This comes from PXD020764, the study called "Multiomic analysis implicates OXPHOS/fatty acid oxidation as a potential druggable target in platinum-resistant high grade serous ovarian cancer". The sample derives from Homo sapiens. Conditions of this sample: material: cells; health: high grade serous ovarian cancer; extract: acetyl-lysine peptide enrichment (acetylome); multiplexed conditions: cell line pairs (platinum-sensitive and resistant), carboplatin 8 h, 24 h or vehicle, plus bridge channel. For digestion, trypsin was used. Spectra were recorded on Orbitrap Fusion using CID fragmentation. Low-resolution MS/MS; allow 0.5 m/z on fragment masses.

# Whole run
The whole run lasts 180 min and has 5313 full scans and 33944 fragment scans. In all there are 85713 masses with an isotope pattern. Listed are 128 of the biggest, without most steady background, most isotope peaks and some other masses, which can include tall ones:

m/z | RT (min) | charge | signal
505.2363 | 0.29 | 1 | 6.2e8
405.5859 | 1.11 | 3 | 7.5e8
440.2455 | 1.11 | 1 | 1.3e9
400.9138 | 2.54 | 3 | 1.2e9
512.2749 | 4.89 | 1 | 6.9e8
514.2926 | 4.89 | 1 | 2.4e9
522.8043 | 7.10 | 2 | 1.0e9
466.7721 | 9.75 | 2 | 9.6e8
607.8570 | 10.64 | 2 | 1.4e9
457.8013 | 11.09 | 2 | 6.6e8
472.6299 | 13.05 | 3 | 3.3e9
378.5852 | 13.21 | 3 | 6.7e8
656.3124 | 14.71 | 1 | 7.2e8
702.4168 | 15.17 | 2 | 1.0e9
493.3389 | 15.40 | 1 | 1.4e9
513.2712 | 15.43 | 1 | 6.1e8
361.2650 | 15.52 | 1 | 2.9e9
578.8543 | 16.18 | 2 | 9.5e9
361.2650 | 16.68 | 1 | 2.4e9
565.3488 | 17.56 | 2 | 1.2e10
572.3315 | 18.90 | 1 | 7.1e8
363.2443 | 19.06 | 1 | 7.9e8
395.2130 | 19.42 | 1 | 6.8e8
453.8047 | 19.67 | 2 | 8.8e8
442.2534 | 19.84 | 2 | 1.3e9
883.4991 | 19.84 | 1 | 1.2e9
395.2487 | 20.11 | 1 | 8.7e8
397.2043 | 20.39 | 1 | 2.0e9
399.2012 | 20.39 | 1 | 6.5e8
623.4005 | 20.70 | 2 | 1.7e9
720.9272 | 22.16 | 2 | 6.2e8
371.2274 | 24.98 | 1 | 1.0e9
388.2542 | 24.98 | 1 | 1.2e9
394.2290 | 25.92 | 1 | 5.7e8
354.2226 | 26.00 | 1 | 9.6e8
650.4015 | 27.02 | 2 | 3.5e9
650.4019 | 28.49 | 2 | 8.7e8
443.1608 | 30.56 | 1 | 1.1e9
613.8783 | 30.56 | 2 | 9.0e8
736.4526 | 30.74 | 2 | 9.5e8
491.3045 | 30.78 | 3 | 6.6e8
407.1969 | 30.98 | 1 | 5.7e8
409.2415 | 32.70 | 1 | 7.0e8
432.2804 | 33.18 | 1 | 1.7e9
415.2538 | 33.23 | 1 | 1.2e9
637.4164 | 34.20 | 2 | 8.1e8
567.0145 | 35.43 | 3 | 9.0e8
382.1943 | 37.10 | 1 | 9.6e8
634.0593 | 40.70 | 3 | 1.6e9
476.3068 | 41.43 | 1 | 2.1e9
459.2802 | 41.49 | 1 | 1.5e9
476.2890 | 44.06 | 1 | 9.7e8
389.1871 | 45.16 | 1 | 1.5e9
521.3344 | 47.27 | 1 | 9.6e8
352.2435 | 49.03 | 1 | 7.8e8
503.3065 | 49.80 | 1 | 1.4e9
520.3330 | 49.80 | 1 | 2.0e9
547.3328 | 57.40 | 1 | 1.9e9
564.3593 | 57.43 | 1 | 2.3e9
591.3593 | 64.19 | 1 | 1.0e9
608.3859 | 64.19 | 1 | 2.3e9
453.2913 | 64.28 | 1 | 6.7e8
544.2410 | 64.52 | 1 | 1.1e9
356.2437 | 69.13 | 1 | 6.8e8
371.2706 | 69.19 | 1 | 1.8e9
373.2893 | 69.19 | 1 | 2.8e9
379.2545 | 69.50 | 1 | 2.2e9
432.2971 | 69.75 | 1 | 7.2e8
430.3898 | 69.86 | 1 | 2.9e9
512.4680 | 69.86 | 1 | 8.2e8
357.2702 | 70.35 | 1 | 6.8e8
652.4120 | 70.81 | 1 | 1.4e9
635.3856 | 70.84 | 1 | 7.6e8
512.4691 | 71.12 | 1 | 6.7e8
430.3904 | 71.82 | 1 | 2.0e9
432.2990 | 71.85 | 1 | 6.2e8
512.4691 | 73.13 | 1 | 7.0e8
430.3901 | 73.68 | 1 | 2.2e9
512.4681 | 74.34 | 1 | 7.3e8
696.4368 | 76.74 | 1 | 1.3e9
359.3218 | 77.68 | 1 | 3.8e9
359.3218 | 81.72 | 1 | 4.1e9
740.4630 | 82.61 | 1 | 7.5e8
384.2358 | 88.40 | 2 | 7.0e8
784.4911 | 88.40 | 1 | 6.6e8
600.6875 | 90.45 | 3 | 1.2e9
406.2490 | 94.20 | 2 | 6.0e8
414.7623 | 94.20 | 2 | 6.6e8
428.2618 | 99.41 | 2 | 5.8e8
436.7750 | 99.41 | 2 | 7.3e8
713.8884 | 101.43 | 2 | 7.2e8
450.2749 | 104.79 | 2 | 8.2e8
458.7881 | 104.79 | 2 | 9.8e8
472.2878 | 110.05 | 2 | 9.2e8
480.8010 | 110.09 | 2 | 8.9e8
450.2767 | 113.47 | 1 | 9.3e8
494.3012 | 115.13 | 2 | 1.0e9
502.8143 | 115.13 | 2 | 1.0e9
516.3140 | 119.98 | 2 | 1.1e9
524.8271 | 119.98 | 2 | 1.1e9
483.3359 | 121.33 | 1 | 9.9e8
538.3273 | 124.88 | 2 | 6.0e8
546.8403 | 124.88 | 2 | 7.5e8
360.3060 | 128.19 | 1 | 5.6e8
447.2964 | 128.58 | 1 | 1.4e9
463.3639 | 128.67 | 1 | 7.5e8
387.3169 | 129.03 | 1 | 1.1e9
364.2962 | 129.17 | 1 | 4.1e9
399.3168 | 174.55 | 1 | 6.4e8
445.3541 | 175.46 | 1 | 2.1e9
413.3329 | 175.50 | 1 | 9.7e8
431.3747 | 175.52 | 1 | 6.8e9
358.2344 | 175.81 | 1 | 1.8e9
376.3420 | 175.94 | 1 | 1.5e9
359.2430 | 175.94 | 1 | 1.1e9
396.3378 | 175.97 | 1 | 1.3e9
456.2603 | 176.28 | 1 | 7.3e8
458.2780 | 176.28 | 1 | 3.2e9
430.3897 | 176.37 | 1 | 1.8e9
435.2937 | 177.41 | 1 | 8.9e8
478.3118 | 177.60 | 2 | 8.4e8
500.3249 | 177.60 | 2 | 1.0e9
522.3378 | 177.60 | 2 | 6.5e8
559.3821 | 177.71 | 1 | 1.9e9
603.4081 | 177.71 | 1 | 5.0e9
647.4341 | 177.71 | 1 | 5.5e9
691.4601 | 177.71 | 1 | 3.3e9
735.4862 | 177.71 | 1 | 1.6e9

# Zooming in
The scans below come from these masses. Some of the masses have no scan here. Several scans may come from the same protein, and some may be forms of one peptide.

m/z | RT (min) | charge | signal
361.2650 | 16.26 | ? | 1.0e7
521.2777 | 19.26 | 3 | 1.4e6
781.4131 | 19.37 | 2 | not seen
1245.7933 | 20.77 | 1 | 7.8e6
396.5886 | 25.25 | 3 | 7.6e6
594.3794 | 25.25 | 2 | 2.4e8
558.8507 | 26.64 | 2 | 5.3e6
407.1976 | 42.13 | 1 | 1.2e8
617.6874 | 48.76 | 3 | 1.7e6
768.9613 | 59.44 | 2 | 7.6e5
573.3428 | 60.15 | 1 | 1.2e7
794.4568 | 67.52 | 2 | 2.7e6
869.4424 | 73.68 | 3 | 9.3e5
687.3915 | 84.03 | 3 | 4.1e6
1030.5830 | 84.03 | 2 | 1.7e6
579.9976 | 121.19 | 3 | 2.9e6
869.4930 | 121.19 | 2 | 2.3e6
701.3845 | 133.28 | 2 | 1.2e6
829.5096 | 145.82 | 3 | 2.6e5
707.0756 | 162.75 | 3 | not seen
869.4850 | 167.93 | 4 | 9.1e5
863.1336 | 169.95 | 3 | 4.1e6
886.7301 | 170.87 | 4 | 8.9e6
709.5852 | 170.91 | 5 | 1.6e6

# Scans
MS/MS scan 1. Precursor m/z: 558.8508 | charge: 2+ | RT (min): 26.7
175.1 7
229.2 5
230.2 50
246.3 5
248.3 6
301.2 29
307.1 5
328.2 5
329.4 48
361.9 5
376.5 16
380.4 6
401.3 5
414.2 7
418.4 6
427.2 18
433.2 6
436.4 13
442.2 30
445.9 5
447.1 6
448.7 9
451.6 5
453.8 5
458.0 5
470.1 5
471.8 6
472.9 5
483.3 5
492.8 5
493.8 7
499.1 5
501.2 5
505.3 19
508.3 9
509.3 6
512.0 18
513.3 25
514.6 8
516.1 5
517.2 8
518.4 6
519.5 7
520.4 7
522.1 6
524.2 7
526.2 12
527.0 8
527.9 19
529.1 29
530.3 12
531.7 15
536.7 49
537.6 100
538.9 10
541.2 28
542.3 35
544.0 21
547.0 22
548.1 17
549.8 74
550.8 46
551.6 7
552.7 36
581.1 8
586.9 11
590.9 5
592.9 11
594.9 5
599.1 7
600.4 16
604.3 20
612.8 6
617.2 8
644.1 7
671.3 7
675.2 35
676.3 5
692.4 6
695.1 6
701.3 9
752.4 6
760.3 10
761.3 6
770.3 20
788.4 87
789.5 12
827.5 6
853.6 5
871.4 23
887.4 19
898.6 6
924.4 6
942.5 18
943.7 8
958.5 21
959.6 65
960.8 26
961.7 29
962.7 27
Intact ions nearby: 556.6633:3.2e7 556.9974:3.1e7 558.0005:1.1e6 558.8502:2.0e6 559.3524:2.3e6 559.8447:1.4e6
Peak assignments:
- 175.1: y1 +R
- 517.2: y4 +K(+42.01)TA
- 604.3: y5 +S
- 675.2: y6 +A
- 788.4: y7 +L
- 442.2: b2 +(+229.16)-VL
- 513.3: b3 +A
- 600.4: b4 +S
- 871.4: b6 +K(+42.01)T
- 436.4: b6++
- 942.5: b7 +A
- 499.1: y4-H2O
- 752.4: b5-H2O
- 924.4: b7-H2O
- 301.2: a1
- 414.2: a2
- 770.3: b5 or y7-H2O
- 549.8: p-H2O++
- 676.3: y6 isotope
- 789.5: y7 isotope
- 943.7: b7 isotope
Peptide call: (+229.16)-VLASK(+42.01)TAR - secure

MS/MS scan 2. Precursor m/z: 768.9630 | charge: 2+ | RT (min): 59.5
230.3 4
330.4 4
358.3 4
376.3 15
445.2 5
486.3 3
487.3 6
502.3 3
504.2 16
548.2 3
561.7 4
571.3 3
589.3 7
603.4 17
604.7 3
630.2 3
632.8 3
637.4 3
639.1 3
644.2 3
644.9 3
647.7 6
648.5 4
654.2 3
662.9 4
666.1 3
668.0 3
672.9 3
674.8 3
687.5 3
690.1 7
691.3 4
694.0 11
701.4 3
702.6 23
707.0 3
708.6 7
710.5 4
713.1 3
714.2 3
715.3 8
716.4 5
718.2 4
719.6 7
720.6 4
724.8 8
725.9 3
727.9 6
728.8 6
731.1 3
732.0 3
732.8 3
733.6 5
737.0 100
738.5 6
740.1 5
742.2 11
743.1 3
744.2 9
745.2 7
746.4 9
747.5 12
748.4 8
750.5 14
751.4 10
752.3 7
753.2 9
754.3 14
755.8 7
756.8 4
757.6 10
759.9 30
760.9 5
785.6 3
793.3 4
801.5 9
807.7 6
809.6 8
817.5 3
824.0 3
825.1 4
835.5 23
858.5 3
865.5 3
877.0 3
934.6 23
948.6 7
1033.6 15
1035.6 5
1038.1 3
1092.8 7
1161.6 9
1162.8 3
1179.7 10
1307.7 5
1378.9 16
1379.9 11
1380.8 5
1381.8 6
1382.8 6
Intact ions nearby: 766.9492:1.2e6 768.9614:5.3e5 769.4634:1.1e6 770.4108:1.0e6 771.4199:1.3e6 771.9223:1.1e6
Peak assignments:
- 376.3: y1 +K(+229.16)
- 504.2: y2 +Q
- 603.4: y3 +V
- 702.6: y4 +V
- 801.5: y5 +V
- 948.6: y6 +F
- 1035.6: y7 +S
- 1179.7: y9 +SG
- 445.2: b3 +(+229.16)-GAS
- 502.3: b4 +G
- 589.3: b5 +S
- 835.5: b7 +FV
- 934.6: b8 +V
- 1033.6: b9 +V
- 1161.6: b10 +Q
- 487.3: y2-NH3
- 571.3: b5-H2O
- 817.5: b7-H2O
- 759.9: p-H2O++
- 1162.8: b10 isotope
Peptide call: (+229.16)-GASGSFVVVQK(+229.16) - secure

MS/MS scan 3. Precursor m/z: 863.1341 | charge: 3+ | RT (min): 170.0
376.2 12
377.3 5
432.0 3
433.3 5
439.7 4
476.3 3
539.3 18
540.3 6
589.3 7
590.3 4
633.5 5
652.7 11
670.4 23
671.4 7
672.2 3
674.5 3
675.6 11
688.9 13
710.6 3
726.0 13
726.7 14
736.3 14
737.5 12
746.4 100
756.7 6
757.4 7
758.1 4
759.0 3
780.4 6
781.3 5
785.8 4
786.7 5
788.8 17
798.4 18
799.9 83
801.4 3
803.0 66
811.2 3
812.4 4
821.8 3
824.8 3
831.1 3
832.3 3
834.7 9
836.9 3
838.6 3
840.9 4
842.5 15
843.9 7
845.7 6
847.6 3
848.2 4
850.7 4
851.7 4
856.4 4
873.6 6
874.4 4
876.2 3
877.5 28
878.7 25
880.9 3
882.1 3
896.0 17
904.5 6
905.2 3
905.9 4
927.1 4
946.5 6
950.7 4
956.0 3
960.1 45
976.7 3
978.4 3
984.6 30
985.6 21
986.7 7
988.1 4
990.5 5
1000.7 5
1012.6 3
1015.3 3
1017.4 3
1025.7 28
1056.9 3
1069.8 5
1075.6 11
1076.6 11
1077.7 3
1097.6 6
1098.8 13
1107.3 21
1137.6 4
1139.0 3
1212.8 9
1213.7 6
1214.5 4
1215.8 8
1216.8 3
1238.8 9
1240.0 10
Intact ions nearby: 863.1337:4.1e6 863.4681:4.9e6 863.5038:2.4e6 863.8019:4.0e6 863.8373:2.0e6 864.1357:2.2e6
Peak assignments:
- 376.2: y1 +K(+229.16)
- 539.3: y2 +Y
- 670.4: y3 +M
- 798.4: y4 +Q
- 984.6: y5 +W
- 675.6: y8++ +HDI
- 476.3: b2 +(+229.16)-FV
- 589.3: b3 +I
- 736.3: b4 +F
- 946.5: b6 +PI
- 1075.6: b7 +E
- 1238.8: b8 +Y
- 688.9: b9++ +H
- 746.4: b10++ +D
- 896.0: b12++ +IW
- 780.4: y4-H2O
- 540.3: y2 isotope
- 671.4: y3 isotope
- 985.6: y5 isotope
Peptide call: (+229.16)-FVIFPIEYHDIWQMYK(+229.16) - secure

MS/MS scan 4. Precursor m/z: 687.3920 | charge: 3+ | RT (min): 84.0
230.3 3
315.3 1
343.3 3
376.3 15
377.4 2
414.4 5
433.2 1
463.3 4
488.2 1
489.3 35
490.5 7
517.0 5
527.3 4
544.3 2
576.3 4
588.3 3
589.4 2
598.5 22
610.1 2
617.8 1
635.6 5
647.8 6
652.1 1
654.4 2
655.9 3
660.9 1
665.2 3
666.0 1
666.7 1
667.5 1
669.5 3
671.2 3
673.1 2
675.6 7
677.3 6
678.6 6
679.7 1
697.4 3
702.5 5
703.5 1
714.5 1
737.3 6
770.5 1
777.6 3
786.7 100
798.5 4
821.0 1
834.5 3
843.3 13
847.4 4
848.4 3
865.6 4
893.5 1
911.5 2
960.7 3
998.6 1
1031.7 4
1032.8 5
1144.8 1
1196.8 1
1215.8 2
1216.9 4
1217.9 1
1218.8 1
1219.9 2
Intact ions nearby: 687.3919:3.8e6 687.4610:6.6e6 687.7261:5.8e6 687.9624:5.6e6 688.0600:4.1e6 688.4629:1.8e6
Peak assignments:
- 376.3: y1 +K(+229.16)
- 489.3: y2 +L
- 588.3: y3 +V
- 702.5: y4 +N
- 865.6: y5 +Y
- 675.6: b3 +(+229.16)-QFK(+42.01)
- 517.0: b6++ +TQQ
- 598.5: b7++ +Y
- 786.7: b10++ +YNV
- 843.3: b11++ or y11-H2O++
- 377.4: y1 isotope
- 490.5: y2 isotope
- 703.5: y4 isotope
Peptide call: (+229.16)-QFK(+42.01)TQQYYNVLK(+229.16) - secure

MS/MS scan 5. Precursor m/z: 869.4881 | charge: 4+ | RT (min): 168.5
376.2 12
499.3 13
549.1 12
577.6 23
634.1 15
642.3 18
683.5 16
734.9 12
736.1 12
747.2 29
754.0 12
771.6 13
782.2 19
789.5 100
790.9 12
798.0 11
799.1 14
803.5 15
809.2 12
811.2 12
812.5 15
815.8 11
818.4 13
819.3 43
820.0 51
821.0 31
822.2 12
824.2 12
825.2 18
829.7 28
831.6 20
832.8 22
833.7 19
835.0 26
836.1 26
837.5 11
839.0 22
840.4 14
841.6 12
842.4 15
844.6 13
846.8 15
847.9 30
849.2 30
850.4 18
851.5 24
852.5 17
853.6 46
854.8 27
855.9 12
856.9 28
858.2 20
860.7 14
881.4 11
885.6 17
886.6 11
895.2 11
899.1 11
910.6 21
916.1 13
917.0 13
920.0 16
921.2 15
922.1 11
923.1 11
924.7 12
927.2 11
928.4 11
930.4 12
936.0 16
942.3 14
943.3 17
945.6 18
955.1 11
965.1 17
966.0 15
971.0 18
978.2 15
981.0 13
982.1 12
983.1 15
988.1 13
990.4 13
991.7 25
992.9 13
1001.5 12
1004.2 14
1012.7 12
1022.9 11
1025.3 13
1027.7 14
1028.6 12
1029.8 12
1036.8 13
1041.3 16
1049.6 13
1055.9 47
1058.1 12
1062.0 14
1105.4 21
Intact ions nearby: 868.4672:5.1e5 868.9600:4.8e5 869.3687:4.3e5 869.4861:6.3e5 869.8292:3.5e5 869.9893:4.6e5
Peak assignments:
- 376.2: y1 +K(+229.16)
- 820.0: y12++
- 991.7: y15++ +VIM
- 1055.9: y17++ +GA
- 853.6: b15++
Peptide call: (+229.16)-TPQIEQAVGIVGAVIMPHNMYLHSALVK(+229.16) - probable

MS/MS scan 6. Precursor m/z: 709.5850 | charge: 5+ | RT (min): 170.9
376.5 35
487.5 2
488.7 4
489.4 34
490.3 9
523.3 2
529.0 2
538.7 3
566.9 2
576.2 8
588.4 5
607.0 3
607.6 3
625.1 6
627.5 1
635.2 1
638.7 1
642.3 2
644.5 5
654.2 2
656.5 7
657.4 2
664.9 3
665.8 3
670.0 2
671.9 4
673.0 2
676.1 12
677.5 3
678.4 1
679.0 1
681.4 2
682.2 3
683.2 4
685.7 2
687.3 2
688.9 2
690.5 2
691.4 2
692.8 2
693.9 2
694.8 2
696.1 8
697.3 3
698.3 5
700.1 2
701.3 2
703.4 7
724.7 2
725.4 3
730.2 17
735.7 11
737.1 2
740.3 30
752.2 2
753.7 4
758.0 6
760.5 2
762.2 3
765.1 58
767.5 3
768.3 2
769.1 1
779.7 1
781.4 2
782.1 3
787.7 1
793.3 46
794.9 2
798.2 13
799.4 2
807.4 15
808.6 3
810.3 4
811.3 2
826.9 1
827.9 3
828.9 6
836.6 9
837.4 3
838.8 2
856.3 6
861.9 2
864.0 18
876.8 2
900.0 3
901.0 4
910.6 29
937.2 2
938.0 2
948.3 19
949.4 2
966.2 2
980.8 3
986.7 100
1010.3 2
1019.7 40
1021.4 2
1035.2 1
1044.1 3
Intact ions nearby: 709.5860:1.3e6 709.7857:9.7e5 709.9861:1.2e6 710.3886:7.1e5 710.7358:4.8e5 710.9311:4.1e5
Peak assignments:
- 489.4: y2 +IK(+229.16)
- 588.4: y3 +V
- 703.4: y4 +D
- 730.2: b10++
- 807.4: b12++ +PG
- 798.2: b12-H2O++
- 376.5: y1 or b5++
- 836.6: y12++ or a6
- 490.3: y2 isotope
Peptide call: (+229.16)-EAALHIFWNFPGIFGNQQQHYLDVIK(+229.16) - probable

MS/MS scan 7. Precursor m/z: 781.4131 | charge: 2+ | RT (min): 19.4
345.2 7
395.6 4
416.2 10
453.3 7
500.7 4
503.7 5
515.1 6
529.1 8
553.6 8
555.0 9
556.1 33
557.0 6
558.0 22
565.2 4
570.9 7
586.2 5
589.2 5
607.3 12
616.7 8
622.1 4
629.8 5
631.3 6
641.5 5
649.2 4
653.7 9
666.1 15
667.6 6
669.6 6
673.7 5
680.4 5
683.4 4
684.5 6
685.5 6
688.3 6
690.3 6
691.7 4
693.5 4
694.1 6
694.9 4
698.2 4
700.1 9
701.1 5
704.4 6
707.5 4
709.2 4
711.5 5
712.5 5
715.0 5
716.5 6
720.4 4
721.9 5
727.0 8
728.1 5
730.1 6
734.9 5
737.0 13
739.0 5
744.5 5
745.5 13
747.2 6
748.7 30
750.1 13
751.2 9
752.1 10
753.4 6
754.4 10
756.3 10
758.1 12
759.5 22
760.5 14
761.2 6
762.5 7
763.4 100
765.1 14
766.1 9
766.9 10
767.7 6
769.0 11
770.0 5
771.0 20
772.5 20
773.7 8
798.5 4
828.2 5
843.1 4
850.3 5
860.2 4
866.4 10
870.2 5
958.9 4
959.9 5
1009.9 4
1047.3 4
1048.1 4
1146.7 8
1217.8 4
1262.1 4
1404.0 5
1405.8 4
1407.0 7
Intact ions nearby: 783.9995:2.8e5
Peak assignments:
- 416.2: b2 or y3
- 1146.7: y9 or b8
- 772.5: p-H2O++
Peptide call: (+229.16)-DAVTYTEHAK(+42.01)R - probable

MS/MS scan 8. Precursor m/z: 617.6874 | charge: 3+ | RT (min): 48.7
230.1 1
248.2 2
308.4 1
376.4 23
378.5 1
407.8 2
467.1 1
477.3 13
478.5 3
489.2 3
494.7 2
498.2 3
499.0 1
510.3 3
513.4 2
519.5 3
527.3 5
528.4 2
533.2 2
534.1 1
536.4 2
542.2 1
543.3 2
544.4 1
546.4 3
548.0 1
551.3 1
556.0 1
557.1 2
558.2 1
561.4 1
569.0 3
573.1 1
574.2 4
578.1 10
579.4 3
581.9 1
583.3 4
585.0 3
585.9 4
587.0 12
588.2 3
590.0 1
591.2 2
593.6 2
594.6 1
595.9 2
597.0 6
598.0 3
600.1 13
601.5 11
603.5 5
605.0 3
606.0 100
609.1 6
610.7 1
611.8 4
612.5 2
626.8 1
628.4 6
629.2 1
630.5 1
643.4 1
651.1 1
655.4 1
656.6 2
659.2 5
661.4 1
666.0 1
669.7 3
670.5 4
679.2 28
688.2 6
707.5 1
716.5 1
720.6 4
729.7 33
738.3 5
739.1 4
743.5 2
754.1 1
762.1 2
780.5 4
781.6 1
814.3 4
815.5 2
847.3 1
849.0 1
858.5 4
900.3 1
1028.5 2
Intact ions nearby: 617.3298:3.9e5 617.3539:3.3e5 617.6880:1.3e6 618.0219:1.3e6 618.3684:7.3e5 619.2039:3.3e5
Peak assignments:
- 376.4: y1 +K(+229.16)
- 477.3: y2 +T
- 679.2: y4 +TT
- 780.5: y5 +T
- 519.5: y7++ +SK(+42.01)
- 814.3: b6
- 587.0: b9++ +SK(+42.01)T
- 738.3: b12++ +TTT
- 578.1: y3 or b9-H2O++
- 729.7: b12-H2O++ or b12-NH3++
- 478.5: y2 isotope
- 781.6: y5 isotope
- 815.5: b6 isotope
Peptide call: (+229.16)-TSDPLASK(+42.01)TTTTK(+229.16) - secure

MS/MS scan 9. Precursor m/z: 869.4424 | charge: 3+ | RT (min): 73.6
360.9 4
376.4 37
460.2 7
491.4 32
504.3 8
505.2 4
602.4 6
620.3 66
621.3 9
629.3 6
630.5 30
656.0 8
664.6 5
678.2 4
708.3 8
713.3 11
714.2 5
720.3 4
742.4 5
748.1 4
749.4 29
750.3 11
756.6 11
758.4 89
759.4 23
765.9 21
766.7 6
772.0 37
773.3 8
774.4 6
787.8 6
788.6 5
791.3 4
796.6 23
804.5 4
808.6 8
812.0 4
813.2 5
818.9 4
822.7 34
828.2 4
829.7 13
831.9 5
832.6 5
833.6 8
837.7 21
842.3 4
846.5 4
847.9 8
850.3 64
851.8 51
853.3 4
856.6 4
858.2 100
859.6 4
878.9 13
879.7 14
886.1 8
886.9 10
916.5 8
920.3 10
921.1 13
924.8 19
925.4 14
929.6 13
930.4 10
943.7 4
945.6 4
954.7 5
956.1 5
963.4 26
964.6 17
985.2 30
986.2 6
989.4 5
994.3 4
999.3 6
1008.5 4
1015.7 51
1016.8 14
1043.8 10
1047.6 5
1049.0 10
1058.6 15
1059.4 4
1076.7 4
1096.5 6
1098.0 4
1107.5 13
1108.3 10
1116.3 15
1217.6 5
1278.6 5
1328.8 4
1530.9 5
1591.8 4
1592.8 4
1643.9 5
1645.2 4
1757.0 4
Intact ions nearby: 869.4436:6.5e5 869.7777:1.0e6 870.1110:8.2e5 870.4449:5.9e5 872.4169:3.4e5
Peak assignments:
- 376.4: y1 +K(+229.16)
- 491.4: y2 +D
- 620.3: y3 +E
- 749.4: y4 +E
- 850.3: y5 +T
- 963.4: y6 +I
- 1076.7: y7 +I
- 1278.6: y9 +SD
- 748.1: y11++ +SE
- 1591.8: y12 +P
- 796.6: y12++
- 924.8: y14++ +PC(+57.02)
- 460.2: b2 +(+229.16)-MV
- 630.5: b3 +K(+42.01)
- 758.4: b4 +Q
- 1015.7: b6 +PC(+57.02)
- 1328.8: b9 +PSE
- 708.3: b10++ +S
- 765.9: b11++ +D
- 1643.9: b12 +I
- 822.7: b12++
- 1757.0: b13 +I
- 878.9: b13++
- 929.6: b14++ +T
- 994.3: b15++ +E
- 1116.3: b17++ +ED
- 985.2: b15-H2O++
- 1058.6: b16++ or y7-H2O
- 621.3: y3 isotope
- 750.3: y4 isotope
- 759.4: b4 isotope
- 964.6: y6 isotope
- 1016.8: b6 isotope
- 1592.8: y12 isotope
Peptide call: (+229.16)-MVK(+42.01)QPC(+57.02)PSESDIITEEDK(+229.16) - secure

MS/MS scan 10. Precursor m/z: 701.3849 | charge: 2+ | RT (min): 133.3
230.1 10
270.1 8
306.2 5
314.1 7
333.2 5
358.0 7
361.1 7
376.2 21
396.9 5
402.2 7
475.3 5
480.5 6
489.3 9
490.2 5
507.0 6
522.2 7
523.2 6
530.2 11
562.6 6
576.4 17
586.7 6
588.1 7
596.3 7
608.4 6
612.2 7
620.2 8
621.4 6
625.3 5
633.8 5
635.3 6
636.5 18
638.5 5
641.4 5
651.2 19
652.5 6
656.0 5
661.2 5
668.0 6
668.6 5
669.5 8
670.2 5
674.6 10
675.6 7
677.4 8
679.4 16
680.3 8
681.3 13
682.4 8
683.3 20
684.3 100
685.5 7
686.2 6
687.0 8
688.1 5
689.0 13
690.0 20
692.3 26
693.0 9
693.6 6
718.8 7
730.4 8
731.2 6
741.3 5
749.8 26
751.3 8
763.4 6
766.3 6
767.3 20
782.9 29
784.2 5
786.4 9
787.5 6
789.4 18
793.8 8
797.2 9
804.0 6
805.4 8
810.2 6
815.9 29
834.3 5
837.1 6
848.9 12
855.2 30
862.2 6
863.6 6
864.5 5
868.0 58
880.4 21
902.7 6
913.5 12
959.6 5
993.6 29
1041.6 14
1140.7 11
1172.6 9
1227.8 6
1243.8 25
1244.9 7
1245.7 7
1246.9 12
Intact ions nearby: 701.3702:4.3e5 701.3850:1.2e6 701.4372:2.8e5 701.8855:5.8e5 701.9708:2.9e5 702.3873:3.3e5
Peak assignments:
- 522.2: y4
- 635.3: y5 +L
- 913.5: y7 +FM
- 1041.6: y8 +Q
- 361.1: b1 +(+229.16)-M
- 489.3: b2 +Q
- 636.5: b3 +F
- 767.3: b4 +M
- 880.4: b5 +L
- 993.6: b6 +L
- 1140.7: b7 +F
- 1227.8: b8 +S
- 863.6: b5-NH3
- 333.2: a1
- 608.4: a3
- 692.3: p-H2O++
Peptide call: (+229.16)-MQFMLLFSR - secure

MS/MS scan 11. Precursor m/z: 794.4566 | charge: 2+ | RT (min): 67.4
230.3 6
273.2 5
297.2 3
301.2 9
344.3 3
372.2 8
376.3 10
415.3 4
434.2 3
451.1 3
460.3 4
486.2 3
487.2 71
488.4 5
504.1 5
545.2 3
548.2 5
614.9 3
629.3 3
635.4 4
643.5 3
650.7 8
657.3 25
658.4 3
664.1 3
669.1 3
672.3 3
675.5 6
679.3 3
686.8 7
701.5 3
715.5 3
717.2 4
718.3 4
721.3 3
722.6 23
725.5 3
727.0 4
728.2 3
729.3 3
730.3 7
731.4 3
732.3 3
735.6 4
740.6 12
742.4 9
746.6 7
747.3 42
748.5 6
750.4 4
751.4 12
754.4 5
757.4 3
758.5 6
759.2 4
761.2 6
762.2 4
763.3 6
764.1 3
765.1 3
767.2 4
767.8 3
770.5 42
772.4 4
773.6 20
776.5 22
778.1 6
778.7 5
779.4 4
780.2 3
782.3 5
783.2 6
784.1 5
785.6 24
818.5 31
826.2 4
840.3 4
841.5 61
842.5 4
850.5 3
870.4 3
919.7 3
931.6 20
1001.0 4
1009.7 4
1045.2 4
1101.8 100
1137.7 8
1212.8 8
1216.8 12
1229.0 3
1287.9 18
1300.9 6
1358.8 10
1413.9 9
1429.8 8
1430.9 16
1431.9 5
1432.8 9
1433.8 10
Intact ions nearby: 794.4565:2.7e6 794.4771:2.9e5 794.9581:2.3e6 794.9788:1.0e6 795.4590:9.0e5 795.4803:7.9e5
Peak assignments:
- 747.3: y6
- 818.5: y7 +A
- 931.6: y8 +L
- 1101.8: y9 +K(+42.01)
- 1216.8: y10 +D
- 1287.9: y11 +A
- 301.2: b1 +(+229.16)-A
- 372.2: b2 +A
- 487.2: b3 +D
- 657.3: b4 +K(+42.01)
- 770.5: b5 +L
- 841.5: b6 +A
- 1009.7: b8 +PA
- 1137.7: b9 +Q
- 1300.9: b10 +Y
- 1413.9: b11 +I
- 273.2: a1
- 344.3: a2
- 742.4: a5
- 785.6: p-H2O++
- 488.4: b3 isotope
- 658.4: b4 isotope
- 748.5: y6 isotope
- 842.5: b6 isotope
Peptide call: (+229.16)-AADK(+42.01)LAPAQYIR - secure

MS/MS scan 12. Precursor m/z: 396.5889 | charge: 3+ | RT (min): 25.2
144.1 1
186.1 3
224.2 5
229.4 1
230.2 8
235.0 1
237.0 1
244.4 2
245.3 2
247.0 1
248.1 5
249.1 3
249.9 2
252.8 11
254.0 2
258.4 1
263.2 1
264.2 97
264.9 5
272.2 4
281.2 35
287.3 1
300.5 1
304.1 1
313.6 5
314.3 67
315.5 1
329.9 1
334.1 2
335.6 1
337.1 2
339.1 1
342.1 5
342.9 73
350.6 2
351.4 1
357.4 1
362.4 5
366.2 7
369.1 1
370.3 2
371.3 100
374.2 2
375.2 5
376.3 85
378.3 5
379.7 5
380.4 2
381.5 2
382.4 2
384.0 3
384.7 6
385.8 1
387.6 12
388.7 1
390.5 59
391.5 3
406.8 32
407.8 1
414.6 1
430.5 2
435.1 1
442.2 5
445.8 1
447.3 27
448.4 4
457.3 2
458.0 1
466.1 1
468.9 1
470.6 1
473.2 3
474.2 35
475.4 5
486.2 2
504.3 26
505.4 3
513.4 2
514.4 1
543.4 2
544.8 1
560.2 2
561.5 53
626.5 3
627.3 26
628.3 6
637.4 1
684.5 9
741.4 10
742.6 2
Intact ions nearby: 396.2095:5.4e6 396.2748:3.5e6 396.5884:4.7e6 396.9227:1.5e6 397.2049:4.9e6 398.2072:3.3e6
Peak assignments:
- 376.3: y1 +K(+229.16)
- 447.3: y2 +A
- 504.3: y3 +G
- 252.8: y3++
- 561.5: y4 +G
- 281.2: y4++
- 366.2: y5++ +K(+42.01)
- 627.3: b4
- 314.3: b4++
- 684.5: b5 +G
- 342.9: b5++
- 741.4: b6 +G
- 371.3: b6++
- 406.8: b7++ +A
- 390.5: p-H2O+++
- 448.4: y2 isotope
- 505.4: y3 isotope
- 628.3: b4 isotope
- 742.6: b6 isotope
Peptide call: (+229.16)-GLGK(+42.01)GGAK(+229.16) - secure

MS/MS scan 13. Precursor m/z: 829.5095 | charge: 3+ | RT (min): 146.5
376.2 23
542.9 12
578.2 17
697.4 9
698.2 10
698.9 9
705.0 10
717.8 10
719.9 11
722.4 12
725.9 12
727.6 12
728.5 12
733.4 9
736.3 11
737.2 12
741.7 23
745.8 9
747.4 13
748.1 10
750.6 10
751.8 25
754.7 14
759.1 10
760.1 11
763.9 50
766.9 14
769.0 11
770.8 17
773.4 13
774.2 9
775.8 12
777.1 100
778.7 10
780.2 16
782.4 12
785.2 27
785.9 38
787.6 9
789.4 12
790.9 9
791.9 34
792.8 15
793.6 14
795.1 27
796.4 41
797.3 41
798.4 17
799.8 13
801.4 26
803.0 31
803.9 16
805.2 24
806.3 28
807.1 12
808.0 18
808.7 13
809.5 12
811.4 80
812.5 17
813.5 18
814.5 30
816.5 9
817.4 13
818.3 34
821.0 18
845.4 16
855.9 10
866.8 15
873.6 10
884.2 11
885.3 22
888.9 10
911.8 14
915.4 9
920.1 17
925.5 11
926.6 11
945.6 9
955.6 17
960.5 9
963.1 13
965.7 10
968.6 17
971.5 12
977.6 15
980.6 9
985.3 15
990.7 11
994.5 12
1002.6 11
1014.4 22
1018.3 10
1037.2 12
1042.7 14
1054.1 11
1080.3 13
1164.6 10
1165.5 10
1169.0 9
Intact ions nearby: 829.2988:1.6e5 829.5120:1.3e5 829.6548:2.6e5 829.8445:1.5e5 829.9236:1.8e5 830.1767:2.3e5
Peak assignments:
- 376.2: y1 +K(+229.16)
- 845.4: y5
- 960.5: y6 +D
- 698.2: y10++
- 797.3: y12++ +AQ
- 1037.2: y17++
- 728.5: b12++
- 763.9: b13++ +A
- 963.1: b16++ +DK(+42.01)L
Peptide call: (+229.16)-ALPLIVGAQLIHADK(+42.01)LGEK(+229.16) - probable

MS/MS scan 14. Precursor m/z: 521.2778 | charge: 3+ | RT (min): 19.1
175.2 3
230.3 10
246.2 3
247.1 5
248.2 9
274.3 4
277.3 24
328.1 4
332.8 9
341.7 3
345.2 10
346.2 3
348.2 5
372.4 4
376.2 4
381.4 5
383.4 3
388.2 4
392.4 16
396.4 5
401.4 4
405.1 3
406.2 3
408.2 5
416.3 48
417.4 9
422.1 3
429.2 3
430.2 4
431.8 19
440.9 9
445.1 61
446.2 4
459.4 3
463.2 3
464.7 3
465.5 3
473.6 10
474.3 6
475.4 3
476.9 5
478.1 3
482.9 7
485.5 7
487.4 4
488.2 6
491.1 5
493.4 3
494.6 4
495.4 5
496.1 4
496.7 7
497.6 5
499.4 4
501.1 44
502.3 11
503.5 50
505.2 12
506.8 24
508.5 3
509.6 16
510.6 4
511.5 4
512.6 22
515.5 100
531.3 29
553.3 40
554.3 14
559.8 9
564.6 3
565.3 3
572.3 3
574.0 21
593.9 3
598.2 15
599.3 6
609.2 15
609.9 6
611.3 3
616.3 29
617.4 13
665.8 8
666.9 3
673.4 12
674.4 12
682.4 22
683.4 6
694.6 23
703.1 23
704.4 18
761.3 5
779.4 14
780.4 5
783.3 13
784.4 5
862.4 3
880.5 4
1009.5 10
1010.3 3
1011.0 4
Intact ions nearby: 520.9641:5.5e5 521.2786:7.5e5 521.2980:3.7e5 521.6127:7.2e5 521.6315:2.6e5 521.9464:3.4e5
Peak assignments:
- 175.2: y1 +R
- 345.2: y2 +K(+42.01)
- 553.3: y4 +HA
- 277.3: y4++
- 682.4: y5 +E
- 341.7: y5++
- 783.3: y6 +T
- 392.4: y6++
- 473.6: y7++ +Y
- 616.3: b4
- 779.4: b5 +Y
- 880.5: b6 +T
- 440.9: b6++
- 1009.5: b7 +E
- 505.2: b7++
- 694.6: b10++ +HAK(+42.01)
- 332.8: y5-H2O++
- 598.2: b4-H2O
- 431.8: b6-H2O++
- 416.3: y3 or b2
- 574.0: y9++ or b8++
- 609.2: y10++ or b9++
- 554.3: y4 isotope
- 599.3: b4-H2O isotope
- 617.4: b4 isotope
- 683.4: y5 isotope
- 780.4: b5 isotope
- 784.4: y6 isotope
- 1010.3: b7 isotope
Peptide call: (+229.16)-DAVTYTEHAK(+42.01)R - secure

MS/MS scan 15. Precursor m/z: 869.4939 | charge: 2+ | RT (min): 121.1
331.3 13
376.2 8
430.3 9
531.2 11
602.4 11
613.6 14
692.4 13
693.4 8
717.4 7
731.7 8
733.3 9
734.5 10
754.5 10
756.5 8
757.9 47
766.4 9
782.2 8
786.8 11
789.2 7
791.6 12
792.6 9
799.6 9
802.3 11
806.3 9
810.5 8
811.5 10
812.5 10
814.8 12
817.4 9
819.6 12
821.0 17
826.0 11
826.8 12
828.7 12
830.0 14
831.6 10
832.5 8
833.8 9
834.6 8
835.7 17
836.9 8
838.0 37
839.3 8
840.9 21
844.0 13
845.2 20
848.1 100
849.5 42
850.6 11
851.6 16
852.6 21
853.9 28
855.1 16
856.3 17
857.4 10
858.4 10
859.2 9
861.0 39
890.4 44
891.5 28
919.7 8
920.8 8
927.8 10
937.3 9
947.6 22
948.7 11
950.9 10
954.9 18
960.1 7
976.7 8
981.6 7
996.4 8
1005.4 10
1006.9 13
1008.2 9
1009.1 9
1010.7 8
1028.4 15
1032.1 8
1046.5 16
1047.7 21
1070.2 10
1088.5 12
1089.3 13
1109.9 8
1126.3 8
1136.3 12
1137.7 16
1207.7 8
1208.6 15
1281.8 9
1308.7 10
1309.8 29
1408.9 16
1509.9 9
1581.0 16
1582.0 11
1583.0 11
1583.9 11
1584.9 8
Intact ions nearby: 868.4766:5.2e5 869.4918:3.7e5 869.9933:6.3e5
Peak assignments:
- 692.4: y5
- 791.6: y6 +V
- 890.4: y7 +V
- 1005.4: y8 +D
- 1136.3: y9 +M
- 1207.7: y10 +A
- 1308.7: y11 +T
- 331.3: b1 +(+229.16)-T
- 430.3: b2 +V
- 531.2: b3 +T
- 602.4: b4 +A
- 733.3: b5 +M
- 848.1: b6 +D
- 947.6: b7 +V
- 1046.5: b8 +V
- 1028.4: b8-H2O
- 891.5: y7 isotope
- 948.7: b7 isotope
Peptide call: (+229.16)-TVTAMDVVYALK(+42.01)R - secure

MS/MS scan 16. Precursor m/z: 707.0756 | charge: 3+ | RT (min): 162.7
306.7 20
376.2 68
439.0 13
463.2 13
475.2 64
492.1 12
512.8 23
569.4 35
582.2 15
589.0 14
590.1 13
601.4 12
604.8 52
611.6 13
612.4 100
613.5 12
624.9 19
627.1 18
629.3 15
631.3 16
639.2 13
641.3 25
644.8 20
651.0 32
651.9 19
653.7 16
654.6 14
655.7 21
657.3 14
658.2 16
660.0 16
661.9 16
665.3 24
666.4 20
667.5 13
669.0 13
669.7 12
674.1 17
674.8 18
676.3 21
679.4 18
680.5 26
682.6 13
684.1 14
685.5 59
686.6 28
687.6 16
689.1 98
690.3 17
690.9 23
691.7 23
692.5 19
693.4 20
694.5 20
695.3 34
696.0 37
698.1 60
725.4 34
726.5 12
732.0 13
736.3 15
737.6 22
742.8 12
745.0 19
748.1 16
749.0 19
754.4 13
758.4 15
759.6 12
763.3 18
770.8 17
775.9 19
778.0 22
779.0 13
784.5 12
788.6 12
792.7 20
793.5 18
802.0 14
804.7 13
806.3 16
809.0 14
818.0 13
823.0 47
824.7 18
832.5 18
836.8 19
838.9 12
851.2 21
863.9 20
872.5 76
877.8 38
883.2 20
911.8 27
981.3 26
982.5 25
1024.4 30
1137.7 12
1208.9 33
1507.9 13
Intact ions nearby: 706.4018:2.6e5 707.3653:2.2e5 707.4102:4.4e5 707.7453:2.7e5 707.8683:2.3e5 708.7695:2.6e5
Peak assignments:
- 376.2: y1 +K(+229.16)
- 475.2: y2 +V
- 612.4: y3 +H
- 725.4: y4 +I
- 838.9: y12++
- 806.3: b5
- 1024.4: b7 +AF
- 512.8: b7++
- 1137.7: b8 +I
- 569.4: b8++
- 604.8: b9++ +A
- 698.1: b10++ +W
- 1507.9: b11 +I
- 754.4: b11++
- 823.0: b12++ +H
- 872.5: b13++ +V
- 689.1: b10-H2O++
- 613.5: y3 isotope
- 726.5: y4 isotope
Peptide call: (+229.16)-VNFSEAFIAWIHVK(+229.16) - secure

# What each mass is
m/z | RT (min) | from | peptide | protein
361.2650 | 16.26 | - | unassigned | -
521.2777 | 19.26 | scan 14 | (+229.16)-DAVTYTEHAK(+42.01)R | H4C1
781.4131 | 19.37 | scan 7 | (+229.16)-DAVTYTEHAK(+42.01)R | H4C1
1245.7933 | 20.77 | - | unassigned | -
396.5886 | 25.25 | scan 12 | (+229.16)-GLGK(+42.01)GGAK(+229.16) | H4C1 (or a close relative)
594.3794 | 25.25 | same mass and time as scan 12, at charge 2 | (+229.16)-GLGK(+42.01)GGAK(+229.16) | H4C1 (or a close relative)
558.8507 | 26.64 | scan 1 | (+229.16)-VLASK(+42.01)TAR | RRM2
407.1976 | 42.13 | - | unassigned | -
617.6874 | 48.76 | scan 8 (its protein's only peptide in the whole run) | (+229.16)-TSDPLASK(+42.01)TTTTK(+229.16) | QSER1 (rests on one peptide)
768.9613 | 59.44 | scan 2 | (+229.16)-GASGSFVVVQK(+229.16) | HP1BP3
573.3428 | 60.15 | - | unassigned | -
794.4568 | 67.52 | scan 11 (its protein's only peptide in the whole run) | (+229.16)-AADK(+42.01)LAPAQYIR | SNW1 (rests on one peptide)
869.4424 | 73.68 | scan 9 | (+229.16)-MVK(+42.01)QPC(+57.02)PSESDIITEEDK(+229.16) | PSIP1
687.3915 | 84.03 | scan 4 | (+229.16)-QFK(+42.01)TQQYYNVLK(+229.16) | ACSF2
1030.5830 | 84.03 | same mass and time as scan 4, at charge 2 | (+229.16)-QFK(+42.01)TQQYYNVLK(+229.16) | ACSF2
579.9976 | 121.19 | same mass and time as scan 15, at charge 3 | (+229.16)-TVTAMDVVYALK(+42.01)R | H4C1
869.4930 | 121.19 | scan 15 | (+229.16)-TVTAMDVVYALK(+42.01)R | H4C1
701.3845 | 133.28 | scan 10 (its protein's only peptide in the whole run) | (+229.16)-MQFMLLFSR | AP1S2 (rests on one peptide)
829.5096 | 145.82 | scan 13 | (+229.16)-ALPLIVGAQLIHADK(+42.01)LGEK(+229.16) | HP1BP3
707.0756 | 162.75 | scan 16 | (+229.16)-VNFSEAFIAWIHVK(+229.16) | ATP6V1C1
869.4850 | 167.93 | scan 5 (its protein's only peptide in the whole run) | (+229.16)-TPQIEQAVGIVGAVIMPHNMYLHSALVK(+229.16) | SLC11A2 (rests on one peptide)
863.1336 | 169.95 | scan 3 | (+229.16)-FVIFPIEYHDIWQMYK(+229.16) | RRM2
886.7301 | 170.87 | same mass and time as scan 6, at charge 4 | (+229.16)-EAALHIFWNFPGIFGNQQQHYLDVIK(+229.16) | IPO5
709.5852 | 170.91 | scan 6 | (+229.16)-EAALHIFWNFPGIFGNQQQHYLDVIK(+229.16) | IPO5

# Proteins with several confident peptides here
- Scans 1 and 3: 2 peptides of Ribonucleoside-diphosphate reductase subunit M2 (RRM2, P31350). These scans cover residues 42-49 and 80-95 of its 389 residues.
- Scans 2 and 13: 2 peptides of Heterochromatin protein 1-binding protein 3 (HP1BP3, Q5SSJ5). These scans cover residues 15-33 and 223-233 of its 553 residues.
- Scans 7, 12, 14 and 15: 3 peptides of Histone H4 (H4C1, P62805). These scans cover residues 10-17, 69-79 and 81-93 of its 103 residues. 1 of the peptides could also come from a close relative.